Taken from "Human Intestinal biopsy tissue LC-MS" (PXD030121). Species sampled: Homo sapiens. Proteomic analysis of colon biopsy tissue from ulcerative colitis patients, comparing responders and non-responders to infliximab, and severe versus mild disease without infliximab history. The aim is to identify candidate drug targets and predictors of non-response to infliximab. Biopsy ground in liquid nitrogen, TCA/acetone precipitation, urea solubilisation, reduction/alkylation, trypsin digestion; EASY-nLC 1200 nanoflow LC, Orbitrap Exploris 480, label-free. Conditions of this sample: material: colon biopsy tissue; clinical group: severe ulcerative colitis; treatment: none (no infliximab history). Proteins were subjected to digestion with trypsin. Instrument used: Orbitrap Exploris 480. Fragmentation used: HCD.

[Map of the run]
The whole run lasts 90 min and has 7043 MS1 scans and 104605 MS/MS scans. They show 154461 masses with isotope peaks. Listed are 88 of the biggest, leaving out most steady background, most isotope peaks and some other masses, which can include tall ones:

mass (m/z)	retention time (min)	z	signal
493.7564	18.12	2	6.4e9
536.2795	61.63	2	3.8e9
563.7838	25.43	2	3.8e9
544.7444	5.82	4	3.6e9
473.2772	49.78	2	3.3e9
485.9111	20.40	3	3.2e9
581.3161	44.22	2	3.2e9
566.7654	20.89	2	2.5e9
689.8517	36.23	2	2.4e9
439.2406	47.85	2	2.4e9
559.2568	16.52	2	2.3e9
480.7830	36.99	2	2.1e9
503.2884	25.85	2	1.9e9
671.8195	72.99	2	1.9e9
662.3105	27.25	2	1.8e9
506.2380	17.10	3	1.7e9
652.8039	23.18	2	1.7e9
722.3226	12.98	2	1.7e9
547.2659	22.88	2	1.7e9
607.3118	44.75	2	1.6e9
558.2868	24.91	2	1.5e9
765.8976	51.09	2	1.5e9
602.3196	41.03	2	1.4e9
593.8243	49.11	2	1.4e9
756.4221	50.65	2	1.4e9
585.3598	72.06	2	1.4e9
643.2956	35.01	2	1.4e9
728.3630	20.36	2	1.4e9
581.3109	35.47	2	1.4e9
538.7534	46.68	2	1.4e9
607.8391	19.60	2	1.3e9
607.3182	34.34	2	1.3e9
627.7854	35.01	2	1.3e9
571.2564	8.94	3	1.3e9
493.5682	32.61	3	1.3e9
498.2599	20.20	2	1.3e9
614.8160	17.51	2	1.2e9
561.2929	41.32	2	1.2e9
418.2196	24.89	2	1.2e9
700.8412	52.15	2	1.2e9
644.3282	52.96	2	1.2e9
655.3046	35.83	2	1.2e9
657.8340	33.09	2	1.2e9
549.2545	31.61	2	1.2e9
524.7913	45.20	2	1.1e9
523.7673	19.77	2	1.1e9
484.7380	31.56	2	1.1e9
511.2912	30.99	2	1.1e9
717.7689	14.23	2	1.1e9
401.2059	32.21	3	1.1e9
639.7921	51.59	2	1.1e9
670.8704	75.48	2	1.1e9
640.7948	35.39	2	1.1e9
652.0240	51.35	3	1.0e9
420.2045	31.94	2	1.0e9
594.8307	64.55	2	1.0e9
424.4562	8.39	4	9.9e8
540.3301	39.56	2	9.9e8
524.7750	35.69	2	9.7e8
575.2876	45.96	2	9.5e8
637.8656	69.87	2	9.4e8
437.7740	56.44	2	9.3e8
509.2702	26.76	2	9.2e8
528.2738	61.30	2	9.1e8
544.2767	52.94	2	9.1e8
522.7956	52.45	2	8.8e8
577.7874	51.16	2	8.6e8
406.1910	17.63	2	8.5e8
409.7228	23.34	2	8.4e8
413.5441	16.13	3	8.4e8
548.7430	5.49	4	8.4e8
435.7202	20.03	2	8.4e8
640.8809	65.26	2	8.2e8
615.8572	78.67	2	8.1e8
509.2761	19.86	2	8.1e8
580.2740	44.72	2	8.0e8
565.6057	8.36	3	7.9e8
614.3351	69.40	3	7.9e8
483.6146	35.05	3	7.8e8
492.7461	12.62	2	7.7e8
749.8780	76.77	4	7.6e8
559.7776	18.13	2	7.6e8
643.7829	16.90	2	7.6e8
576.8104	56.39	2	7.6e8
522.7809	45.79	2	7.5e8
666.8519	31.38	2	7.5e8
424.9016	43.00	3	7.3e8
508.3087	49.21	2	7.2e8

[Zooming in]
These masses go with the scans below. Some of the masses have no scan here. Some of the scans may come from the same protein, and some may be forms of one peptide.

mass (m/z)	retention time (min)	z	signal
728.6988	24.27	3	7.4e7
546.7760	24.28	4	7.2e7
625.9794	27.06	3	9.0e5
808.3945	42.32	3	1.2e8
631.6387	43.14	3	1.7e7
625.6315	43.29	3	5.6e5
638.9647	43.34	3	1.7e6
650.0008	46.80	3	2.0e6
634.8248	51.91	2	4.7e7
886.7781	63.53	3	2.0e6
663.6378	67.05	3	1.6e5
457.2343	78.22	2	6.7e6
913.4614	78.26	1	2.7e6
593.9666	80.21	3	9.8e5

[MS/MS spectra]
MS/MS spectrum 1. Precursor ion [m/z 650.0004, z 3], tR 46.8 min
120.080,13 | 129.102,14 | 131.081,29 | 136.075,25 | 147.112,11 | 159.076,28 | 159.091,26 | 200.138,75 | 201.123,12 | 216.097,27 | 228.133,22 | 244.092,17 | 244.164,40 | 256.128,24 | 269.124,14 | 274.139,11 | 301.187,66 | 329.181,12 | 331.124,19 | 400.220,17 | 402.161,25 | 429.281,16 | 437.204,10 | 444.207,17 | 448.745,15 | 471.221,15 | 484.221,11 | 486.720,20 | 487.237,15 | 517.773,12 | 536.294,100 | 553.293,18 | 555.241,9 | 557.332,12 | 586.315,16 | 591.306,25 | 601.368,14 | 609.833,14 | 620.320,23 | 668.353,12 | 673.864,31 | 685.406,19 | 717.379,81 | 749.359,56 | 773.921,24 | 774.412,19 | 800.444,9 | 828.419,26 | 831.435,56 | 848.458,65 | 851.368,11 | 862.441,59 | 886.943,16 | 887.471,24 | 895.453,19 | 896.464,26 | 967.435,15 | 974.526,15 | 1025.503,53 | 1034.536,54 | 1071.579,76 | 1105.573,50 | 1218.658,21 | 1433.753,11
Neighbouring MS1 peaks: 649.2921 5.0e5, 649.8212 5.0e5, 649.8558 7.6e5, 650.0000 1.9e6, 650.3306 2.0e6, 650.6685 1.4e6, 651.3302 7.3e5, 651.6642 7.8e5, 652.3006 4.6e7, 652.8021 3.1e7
Suggested sequence: QSINTWLAWYQQKPGK
P(correct): 90%
Close rivals: none
Protein: Immunoglobulin kappa light chain (P0DOX7)
Ions assigned:
| m/z | ion |
|---|---|
| 147.112 | y1 |
| 301.187 | y3 |
| 429.281 | y4 |
| 557.332 | y5 |
| 685.406 | y6 |
| 848.458 | y7 |
| 1034.536 | y8 |
| 517.773 | y8++ |
| 1105.573 | y9 |
| 553.293 | y9++ |
| 1218.658 | y10 |
| 609.833 | y10++ |
| 216.097 | b2 |
| 329.181 | b3 |
| 129.102 | y1-H2O |
| 831.435 | y7-NH3 |
| 896.464 | b8-H2O |
| 136.075 | imm. Y |
| 159.091 | imm. W |

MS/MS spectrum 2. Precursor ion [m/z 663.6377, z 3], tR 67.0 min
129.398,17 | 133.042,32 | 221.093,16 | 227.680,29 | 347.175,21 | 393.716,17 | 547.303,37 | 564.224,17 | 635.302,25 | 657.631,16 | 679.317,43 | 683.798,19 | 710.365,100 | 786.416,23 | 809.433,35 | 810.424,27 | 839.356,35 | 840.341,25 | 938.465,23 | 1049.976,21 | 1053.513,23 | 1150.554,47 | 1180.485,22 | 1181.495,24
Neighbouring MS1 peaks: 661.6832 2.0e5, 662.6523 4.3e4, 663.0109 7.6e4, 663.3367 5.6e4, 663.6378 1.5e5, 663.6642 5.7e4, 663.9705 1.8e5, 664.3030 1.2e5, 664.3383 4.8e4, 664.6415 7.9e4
Suggested sequence: LPC(cam)PPNC(cam)PDEVYQLMR
P(correct): 90%
Close rivals: none
Protein: Tyrosine-protein kinase JAK1 (JAK1, P23458)
Ions assigned:
| m/z | ion |
|---|---|
| 547.303 | y4 |
| 710.365 | y5 |
| 809.433 | y6 |
| 938.465 | y7 |
| 1053.513 | y8 |
| 1150.554 | y9 |
| 679.317 | b6 |
| 839.356 | b7 |
| 1180.485 | b10 |
| 347.175 | y5-NH3++ |
| 657.631 | precursor-H2O+++ |
| 133.042 | imm. C(cam) |
| 1181.495 | b10 isotope |

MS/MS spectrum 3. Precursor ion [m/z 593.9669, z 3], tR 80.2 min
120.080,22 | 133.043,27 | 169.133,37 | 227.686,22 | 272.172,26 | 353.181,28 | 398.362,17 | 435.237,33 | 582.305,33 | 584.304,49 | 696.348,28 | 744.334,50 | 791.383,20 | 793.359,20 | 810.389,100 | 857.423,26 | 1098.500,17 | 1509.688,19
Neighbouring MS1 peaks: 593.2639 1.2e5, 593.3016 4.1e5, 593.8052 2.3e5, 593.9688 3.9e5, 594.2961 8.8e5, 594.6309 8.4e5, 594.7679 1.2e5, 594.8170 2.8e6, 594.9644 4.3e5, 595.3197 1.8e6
Suggested sequence: SGT(-h2o)ASVVC(cam)LLNNFYPR
P(correct): 35%
Close rivals: SGTAS(-h2o)VVC(cam)LLNNFYPR (prob. 25%); S(-h2o)GTASVVC(cam)LLNNFYPR (prob. 25%); other (prob. 15%)
Protein: Immunoglobulin kappa light chain (P0DOX7) (or a close relative)
Ions assigned (first sequence):
| m/z | ion |
|---|---|
| 272.172 | y2 |
| 435.237 | y3 |
| 582.305 | y4 |
| 696.348 | y5 |
| 810.389 | y6 |
| 584.304 | b7 |
| 744.334 | b8 |
| 857.423 | b9 |
| 793.359 | y6-NH3 |
| 120.080 | imm. F |
| 133.043 | imm. C(cam) |

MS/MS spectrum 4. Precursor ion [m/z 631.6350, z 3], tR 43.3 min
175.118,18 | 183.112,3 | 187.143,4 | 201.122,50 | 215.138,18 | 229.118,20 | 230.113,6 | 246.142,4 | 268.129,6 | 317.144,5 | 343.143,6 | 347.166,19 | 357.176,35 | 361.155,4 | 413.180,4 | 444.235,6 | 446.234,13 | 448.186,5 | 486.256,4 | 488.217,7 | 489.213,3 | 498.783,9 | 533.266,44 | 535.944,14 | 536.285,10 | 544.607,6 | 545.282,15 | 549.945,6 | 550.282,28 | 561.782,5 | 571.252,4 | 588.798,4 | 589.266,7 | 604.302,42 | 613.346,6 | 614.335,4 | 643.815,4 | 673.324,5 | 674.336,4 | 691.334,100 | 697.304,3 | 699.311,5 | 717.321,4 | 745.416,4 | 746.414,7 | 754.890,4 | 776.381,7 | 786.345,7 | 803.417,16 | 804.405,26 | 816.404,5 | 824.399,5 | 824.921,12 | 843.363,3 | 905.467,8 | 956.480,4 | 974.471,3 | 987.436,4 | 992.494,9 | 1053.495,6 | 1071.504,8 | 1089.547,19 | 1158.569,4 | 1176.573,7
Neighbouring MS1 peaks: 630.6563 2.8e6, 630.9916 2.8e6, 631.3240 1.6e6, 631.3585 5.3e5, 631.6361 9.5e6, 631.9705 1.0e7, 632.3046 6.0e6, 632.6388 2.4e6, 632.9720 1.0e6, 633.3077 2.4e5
Suggested sequence: DIQMTQSPSTLSASVGDR
P(correct): 99%
Close rivals: none
Protein: Immunoglobulin kappa light chain (P0DOX7) (or a close relative)
Ions assigned:
| m/z | ion |
|---|---|
| 175.118 | y1 |
| 347.166 | y3 |
| 446.234 | y4 |
| 533.266 | y5 |
| 604.302 | y6 |
| 691.334 | y7 |
| 905.467 | y9 |
| 992.494 | y10 |
| 1089.547 | y11 |
| 545.282 | y11++ |
| 1176.573 | y12 |
| 588.798 | y12++ |
| 229.118 | b2 |
| 357.176 | b3 |
| 488.217 | b4 |
| 589.266 | b5 |
| 717.321 | b6 |
| 673.324 | y7-H2O |
| 444.235 | y9-H2O++ |
| 1158.569 | y12-H2O |
| 643.815 | y13-H2O++ |
| 571.252 | b5-H2O |
| 699.311 | b6-H2O |
| 786.345 | b7-H2O |
| 201.122 | a2 |
| 187.143 | internal TL-CO |
| 215.138 | internal TL |
| 230.113 | internal TQ |
| 317.144 | internal TQS |
| 343.143 | internal QMT-H2O |
| 361.155 | internal QMT |
| 448.186 | internal MTQS |
| 486.256 | internal PSTLS |
| 489.213 | internal QMTQ |

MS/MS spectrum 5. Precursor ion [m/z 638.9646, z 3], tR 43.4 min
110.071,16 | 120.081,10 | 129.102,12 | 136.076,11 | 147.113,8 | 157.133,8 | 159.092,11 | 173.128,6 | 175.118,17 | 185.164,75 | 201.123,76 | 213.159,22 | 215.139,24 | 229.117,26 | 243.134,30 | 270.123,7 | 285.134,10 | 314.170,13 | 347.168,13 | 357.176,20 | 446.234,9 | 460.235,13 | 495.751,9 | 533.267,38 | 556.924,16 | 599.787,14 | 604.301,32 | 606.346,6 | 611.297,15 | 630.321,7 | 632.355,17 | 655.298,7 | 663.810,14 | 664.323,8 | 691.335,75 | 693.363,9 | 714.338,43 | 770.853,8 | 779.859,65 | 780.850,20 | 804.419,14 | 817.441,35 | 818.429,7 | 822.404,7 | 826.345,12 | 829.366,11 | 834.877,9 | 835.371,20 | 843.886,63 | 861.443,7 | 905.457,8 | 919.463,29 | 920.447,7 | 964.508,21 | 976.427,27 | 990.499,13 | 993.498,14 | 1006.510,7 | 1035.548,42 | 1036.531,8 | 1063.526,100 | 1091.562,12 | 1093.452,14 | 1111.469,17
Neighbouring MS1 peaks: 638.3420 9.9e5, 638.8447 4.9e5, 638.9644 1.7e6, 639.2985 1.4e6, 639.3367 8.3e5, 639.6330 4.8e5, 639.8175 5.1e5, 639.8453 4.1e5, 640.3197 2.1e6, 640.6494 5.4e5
Suggested sequence: unassigned

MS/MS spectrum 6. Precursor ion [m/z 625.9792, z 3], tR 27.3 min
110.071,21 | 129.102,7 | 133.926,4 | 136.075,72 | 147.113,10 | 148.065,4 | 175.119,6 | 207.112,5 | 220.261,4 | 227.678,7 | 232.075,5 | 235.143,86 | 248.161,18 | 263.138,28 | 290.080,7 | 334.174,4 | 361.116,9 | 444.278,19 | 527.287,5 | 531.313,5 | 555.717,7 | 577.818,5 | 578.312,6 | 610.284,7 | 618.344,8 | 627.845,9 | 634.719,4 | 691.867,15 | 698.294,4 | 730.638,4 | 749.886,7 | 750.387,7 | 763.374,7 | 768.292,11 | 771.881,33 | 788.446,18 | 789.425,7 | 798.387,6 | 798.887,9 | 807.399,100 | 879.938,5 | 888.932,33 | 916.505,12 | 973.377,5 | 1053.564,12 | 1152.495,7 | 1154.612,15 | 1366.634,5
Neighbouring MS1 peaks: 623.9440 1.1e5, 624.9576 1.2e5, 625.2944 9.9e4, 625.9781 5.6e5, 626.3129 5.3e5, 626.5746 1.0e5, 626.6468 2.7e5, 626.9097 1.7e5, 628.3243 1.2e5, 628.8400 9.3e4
Suggested sequence: VYAC(cam)EVTHQGLSSPVTK
P(correct): 99%
Close rivals: none
Protein: Immunoglobulin kappa light chain (P0DOX7) (or a close relative)
Ions assigned:
| m/z | ion |
|---|---|
| 147.113 | y1 |
| 248.161 | y2 |
| 444.278 | y4 |
| 531.313 | y5 |
| 618.344 | y6 |
| 788.446 | y8 |
| 916.505 | y9 |
| 1053.564 | y10 |
| 527.287 | y10++ |
| 1154.612 | y11 |
| 691.867 | y13++ |
| 771.881 | y14++ |
| 807.399 | y15++ |
| 888.932 | y16++ |
| 263.138 | b2 |
| 334.174 | b3 |
| 129.102 | y1-H2O |
| 763.374 | y14-NH3++ |
| 798.387 | y15-H2O++ |
| 798.887 | y15-NH3++ |
| 235.143 | a2 |
| 232.075 | internal AC(cam) |
| 290.080 | internal C(cam)E |
| 361.116 | internal AC(cam)E |
| 110.071 | imm. H |
| 136.075 | imm. Y |

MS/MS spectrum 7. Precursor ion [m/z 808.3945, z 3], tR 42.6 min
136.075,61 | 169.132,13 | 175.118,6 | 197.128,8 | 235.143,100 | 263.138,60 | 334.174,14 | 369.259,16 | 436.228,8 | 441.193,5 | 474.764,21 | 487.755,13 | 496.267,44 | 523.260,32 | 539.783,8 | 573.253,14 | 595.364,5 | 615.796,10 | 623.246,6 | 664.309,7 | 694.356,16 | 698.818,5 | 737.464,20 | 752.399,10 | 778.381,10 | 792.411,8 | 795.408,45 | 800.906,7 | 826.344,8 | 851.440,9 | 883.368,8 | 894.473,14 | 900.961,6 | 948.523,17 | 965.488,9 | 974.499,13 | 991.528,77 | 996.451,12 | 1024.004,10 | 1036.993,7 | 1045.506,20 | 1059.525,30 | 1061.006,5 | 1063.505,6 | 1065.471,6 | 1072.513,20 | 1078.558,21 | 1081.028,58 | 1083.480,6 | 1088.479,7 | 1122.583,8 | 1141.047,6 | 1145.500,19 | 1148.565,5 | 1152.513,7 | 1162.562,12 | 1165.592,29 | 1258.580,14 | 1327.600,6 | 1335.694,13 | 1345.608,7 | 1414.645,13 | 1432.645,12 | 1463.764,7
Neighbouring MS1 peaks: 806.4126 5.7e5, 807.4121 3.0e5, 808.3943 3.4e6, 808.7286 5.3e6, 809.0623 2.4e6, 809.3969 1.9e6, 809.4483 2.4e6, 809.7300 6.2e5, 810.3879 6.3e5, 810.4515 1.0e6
Relative to scan 6, this peptide measures about 547.25 Da heavier. Shared peaks include that scan's b2 and b3. Moved by the same mass: scan 6's y1 to 694.356 (y5 here), y2 to 795.408 (y6 here), y4 to 991.528 (y8 here), y5 to 1078.558 (y9 here), y6 to 1165.592 (y10 here).
Suggested sequence: VYAC(cam)EVTHQGLSSPVTK(carb)SFNR
P(correct): 90%
Close rivals: none
Protein: Immunoglobulin kappa light chain (P0DOX7) (or a close relative)
Ions assigned:
| m/z | ion |
|---|---|
| 175.118 | y1 |
| 436.228 | y3 |
| 523.260 | y4 |
| 694.356 | y5 |
| 795.408 | y6 |
| 894.473 | y7 |
| 991.528 | y8 |
| 496.267 | y8++ |
| 1078.558 | y9 |
| 539.783 | y9++ |
| 1165.592 | y10 |
| 1335.694 | y12 |
| 1463.764 | y13 |
| 800.906 | y14++ |
| 851.440 | y15++ |
| 900.961 | y16++ |
| 965.488 | y17++ |
| 1045.506 | y18++ |
| 1081.028 | y19++ |
| 1162.562 | y20++ |
| 263.138 | b2 |
| 334.174 | b3 |
| 623.246 | b5 |
| 1088.479 | b9 |
| 1145.500 | b10 |
| 573.253 | b10++ |
| 1258.580 | b11 |
| 1345.608 | b12 |
| 1432.645 | b13 |
| 778.381 | y6-NH3 |
| 974.499 | y8-NH3 |
| 487.755 | y8-NH3++ |
| 1148.565 | y10-NH3 |
| 1036.993 | y18-NH3++ |
| 1072.513 | y19-NH3++ |
| 1327.600 | b12-H2O |
| 664.309 | b12-H2O++ |
| 1414.645 | b13-H2O |
| 235.143 | a2 |
| 169.132 | internal PV-CO |
| 197.128 | internal PV |
| 136.075 | imm. Y |

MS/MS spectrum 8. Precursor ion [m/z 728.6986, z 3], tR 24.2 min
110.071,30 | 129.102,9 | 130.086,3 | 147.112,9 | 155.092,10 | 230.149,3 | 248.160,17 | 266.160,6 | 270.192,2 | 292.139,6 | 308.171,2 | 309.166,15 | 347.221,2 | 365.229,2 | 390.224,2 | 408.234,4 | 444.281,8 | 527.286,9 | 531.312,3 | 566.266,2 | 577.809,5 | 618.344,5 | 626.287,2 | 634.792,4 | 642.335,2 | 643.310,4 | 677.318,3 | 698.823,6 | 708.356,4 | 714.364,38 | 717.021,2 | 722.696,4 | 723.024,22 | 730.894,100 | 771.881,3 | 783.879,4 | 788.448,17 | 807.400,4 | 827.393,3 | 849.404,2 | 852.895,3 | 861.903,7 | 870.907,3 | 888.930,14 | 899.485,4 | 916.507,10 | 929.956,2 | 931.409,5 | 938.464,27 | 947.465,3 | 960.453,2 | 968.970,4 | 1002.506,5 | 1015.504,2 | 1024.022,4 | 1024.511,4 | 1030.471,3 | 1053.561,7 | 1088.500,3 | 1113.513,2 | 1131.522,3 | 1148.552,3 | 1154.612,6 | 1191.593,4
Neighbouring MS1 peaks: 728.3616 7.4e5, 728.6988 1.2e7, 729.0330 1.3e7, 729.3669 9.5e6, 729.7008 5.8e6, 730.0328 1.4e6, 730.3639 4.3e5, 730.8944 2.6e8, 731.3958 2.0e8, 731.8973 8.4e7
Against scan 6, the neutral mass is about 308.16 Da heavier. The peaks in common include that scan's y8, y9, y10, y10++, y11, y14++, y15++ and y16++. Shifted by that mass: scan 6's b3 to 642.335 (b5 here).
Suggested sequence: HK(carb)VYAC(cam)EVTHQGLSSPVTK
P(correct): 90%
Close rivals: none
Protein: Immunoglobulin kappa light chain (P0DOX7) (or a close relative)
Ions assigned:
| m/z | ion |
|---|---|
| 147.112 | y1 |
| 248.160 | y2 |
| 444.281 | y4 |
| 531.312 | y5 |
| 266.160 | y5++ |
| 618.344 | y6 |
| 788.448 | y8 |
| 916.507 | y9 |
| 1053.561 | y10 |
| 527.286 | y10++ |
| 1154.612 | y11 |
| 577.809 | y11++ |
| 771.881 | y14++ |
| 807.400 | y15++ |
| 888.930 | y16++ |
| 938.464 | y17++ |
| 1024.022 | y18++ |
| 309.166 | b2 |
| 408.234 | b3 |
| 642.335 | b5 |
| 931.409 | b7 |
| 1030.471 | b8 |
| 1131.522 | b9 |
| 566.266 | b9++ |
| 634.792 | b10++ |
| 698.823 | b11++ |
| 783.879 | b13++ |
| 827.393 | b14++ |
| 870.907 | b15++ |
| 968.970 | b17++ |
| 129.102 | y1-H2O |
| 130.086 | y1-NH3 |
| 230.149 | y2-H2O |
| 899.485 | y9-NH3 |
| 929.956 | y17-NH3++ |
| 1015.504 | y18-NH3++ |
| 292.139 | b2-NH3 |
| 390.224 | b3-H2O |
| 1113.513 | b9-H2O |
| 861.903 | b15-H2O++ |
| 960.453 | b17-NH3++ |
| 722.696 | precursor-H2O+++ |
| 723.024 | precursor-NH3+++ |
| 110.071 | imm. H |

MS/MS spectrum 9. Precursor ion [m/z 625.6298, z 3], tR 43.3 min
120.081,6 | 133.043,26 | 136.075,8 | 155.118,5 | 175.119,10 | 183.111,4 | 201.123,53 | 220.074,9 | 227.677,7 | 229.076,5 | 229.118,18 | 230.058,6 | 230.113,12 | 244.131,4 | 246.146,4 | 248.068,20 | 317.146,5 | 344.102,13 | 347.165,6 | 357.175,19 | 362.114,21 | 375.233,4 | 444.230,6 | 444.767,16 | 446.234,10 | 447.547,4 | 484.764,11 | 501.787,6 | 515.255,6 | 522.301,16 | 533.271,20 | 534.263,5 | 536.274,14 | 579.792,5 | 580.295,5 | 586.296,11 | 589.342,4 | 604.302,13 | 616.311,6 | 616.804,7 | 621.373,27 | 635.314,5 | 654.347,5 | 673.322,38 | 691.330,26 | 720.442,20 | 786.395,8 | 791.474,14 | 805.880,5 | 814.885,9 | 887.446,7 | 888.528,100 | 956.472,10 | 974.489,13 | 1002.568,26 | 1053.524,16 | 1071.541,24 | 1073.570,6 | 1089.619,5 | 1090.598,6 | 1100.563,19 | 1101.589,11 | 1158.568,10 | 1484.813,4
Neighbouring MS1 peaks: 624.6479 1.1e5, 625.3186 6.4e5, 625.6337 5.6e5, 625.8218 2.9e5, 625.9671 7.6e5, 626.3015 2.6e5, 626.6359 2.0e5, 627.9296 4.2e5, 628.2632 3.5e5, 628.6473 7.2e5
Relative to scan 4, the neutral mass is about 18.02 Da lighter. The peaks in common include that scan's b2, b3, y1, y3, y4, y5 and y6. Moved by the same mass, divided by the ion's charge: scan 4's y7 to 673.322, y9 to 887.446, y10 to 974.489, y11 to 1071.541, y11++ to 536.274.
Suggested sequence: DIQMTQSPSTLS(-h2o)ASVGDR
P(correct): 80%
Close rivals: other (prob. 20%)
Protein: Immunoglobulin kappa light chain (P0DOX7) (or a close relative), if the peptide is right
Ions assigned:
| m/z | ion |
|---|---|
| 175.119 | y1 |
| 347.165 | y3 |
| 446.234 | y4 |
| 533.271 | y5 |
| 604.302 | y6 |
| 673.322 | y7 |
| 887.446 | y9 |
| 444.230 | y9++ |
| 974.489 | y10 |
| 1071.541 | y11 |
| 536.274 | y11++ |
| 1158.568 | y12 |
| 579.792 | y12++ |
| 229.118 | b2 |
| 357.175 | b3 |
| 515.255 | y5-H2O |
| 586.296 | y6-H2O |
| 956.472 | y10-H2O |
| 1053.524 | y11-H2O |
| 635.314 | y13-NH3++ |
| 814.885 | y16-H2O++ |
| 201.123 | a2 |
| 317.146 | internal TQS |
| 580.295 | y12++ isotope |

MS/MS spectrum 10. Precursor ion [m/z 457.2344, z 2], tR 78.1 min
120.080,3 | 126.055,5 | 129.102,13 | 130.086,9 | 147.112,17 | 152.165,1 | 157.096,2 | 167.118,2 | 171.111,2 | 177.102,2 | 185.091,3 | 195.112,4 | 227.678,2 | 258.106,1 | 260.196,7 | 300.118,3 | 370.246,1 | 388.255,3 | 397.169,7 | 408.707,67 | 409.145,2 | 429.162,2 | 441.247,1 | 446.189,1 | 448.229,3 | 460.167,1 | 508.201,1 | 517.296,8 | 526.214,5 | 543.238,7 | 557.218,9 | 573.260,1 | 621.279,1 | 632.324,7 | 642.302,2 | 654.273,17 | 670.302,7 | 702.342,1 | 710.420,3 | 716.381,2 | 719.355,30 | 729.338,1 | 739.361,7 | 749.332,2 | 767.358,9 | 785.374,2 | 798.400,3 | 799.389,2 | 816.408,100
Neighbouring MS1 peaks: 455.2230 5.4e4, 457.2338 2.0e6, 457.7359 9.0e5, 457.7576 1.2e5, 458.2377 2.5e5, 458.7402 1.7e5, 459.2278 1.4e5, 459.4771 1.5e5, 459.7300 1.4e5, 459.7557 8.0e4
Suggested sequence: PPSDEQLK
P(correct): 99%
Close rivals: none
Protein: Immunoglobulin kappa light chain (P0DOX7) (or a close relative)
Ions assigned:
| m/z | ion |
|---|---|
| 147.112 | y1 |
| 260.196 | y2 |
| 388.255 | y3 |
| 517.296 | y4 |
| 632.324 | y5 |
| 719.355 | y6 |
| 816.408 | y7 |
| 408.707 | y7++ |
| 195.112 | b2 |
| 397.169 | b4 |
| 526.214 | b5 |
| 654.273 | b6 |
| 767.358 | b7 |
| 129.102 | y1-H2O |
| 130.086 | y1-NH3 |
| 370.246 | y3-H2O |
| 798.400 | y7-H2O |
| 799.389 | y7-NH3 |
| 177.102 | b2-H2O |
| 508.201 | b5-H2O |
| 167.118 | a2 |
| 739.361 | a7 |
| 448.229 | precursor-H2O++ |
| 157.096 | internal PS-CO |
| 185.091 | internal PS |
| 258.106 | internal EQ |
| 300.118 | internal PSD |
| 429.162 | internal PSDE |
| 460.167 | internal SDEQ |
| 557.218 | internal PSDEQ |
| 670.302 | internal PSDEQL |

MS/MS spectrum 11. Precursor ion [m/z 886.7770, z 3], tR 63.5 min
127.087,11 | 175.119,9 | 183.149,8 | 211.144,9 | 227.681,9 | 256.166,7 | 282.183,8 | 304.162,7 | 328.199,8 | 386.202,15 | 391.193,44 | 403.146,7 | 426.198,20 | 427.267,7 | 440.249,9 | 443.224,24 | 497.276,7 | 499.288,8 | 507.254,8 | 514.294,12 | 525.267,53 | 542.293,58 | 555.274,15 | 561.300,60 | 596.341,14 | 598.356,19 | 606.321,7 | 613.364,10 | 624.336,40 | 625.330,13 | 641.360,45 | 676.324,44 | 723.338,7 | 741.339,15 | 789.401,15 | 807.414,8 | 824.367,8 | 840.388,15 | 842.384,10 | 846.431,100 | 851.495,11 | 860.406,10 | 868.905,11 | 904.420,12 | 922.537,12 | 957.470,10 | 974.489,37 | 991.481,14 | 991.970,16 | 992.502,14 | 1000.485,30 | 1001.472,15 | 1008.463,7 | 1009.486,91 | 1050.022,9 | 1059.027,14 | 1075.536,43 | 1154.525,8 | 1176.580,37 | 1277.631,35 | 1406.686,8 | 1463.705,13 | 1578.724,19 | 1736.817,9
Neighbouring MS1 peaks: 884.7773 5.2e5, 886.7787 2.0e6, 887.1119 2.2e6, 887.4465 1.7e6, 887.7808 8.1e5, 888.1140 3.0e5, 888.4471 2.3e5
Suggested sequence: VDK(carb)GVVPLAGTDGETTTQGLDGLSER
P(correct): 90%
Close rivals: none
Protein: Fructose-bisphosphate aldolase C (ALDOC, P09972)
Ions assigned:
| m/z | ion |
|---|---|
| 175.119 | y1 |
| 304.162 | y2 |
| 391.193 | y3 |
| 561.300 | y5 |
| 676.324 | y6 |
| 789.401 | y7 |
| 846.431 | y8 |
| 974.489 | y9 |
| 1075.536 | y10 |
| 1176.580 | y11 |
| 1277.631 | y12 |
| 1406.686 | y13 |
| 1463.705 | y14 |
| 1578.724 | y15 |
| 840.388 | y16++ |
| 868.905 | y17++ |
| 904.420 | y18++ |
| 1009.486 | y20++ |
| 1059.027 | y21++ |
| 386.202 | b3 |
| 443.224 | b4 |
| 542.293 | b5 |
| 641.360 | b6 |
| 851.495 | b8 |
| 922.537 | b9 |
| 957.470 | y9-NH3 |
| 723.338 | y14-H2O++ |
| 1000.485 | y20-H2O++ |
| 1050.022 | y21-H2O++ |
| 426.198 | b4-NH3 |
| 525.267 | b5-NH3 |
| 624.336 | b6-NH3 |
| 514.294 | a5 |
| 613.364 | a6 |
| 183.149 | internal PL-CO |
| 211.144 | internal PL |
| 256.166 | internal GVV |
| 282.183 | internal PLA |
| 328.199 | internal K(carb)GV |
| 403.146 | internal TDGE |
| 427.267 | internal K(carb)GVV |
| 440.249 | internal PLAGT |
| 555.274 | internal PLAGTD |

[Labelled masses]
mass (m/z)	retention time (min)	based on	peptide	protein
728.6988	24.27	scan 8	HK(carb)VYAC(cam)EVTHQGLSSPVTK	Immunoglobulin kappa light chain (P0DOX7) (or a close relative)
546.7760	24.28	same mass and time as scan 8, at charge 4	HK(carb)VYAC(cam)EVTHQGLSSPVTK	Immunoglobulin kappa light chain (P0DOX7) (or a close relative)
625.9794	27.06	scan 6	VYAC(cam)EVTHQGLSSPVTK	Immunoglobulin kappa light chain (P0DOX7) (or a close relative)
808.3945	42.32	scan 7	VYAC(cam)EVTHQGLSSPVTK(carb)SFNR	Immunoglobulin kappa light chain (P0DOX7) (or a close relative)
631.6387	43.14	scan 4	DIQMTQSPSTLSASVGDR	Immunoglobulin kappa light chain (P0DOX7) (or a close relative)
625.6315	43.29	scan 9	DIQMTQSPSTLS(-h2o)ASVGDR (uncertain)	Immunoglobulin kappa light chain (P0DOX7) (or a close relative), if the peptide is right
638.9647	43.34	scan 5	unknown	-
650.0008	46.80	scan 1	QSINTWLAWYQQKPGK	Immunoglobulin kappa light chain (P0DOX7)
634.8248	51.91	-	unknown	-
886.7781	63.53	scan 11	VDK(carb)GVVPLAGTDGETTTQGLDGLSER	ALDOC
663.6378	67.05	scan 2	LPC(cam)PPNC(cam)PDEVYQLMR	JAK1
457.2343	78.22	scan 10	PPSDEQLK	Immunoglobulin kappa light chain (P0DOX7) (or a close relative)
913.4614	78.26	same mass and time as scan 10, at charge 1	PPSDEQLK	Immunoglobulin kappa light chain (P0DOX7) (or a close relative)
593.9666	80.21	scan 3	SGT(-h2o)ASVVC(cam)LLNNFYPR (site uncertain)	Immunoglobulin kappa light chain (P0DOX7) (or a close relative)

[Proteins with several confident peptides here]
- Scans 1, 3, 4, 6, 7, 8 and 10: 7 peptides of Immunoglobulin kappa light chain (P0DOX7). These scans cover residues 1-18, 27-42, 119-142 and 189-211 of its 214 residues. 6 of the peptides could also come from a close relative. Scan 9 may belong here too.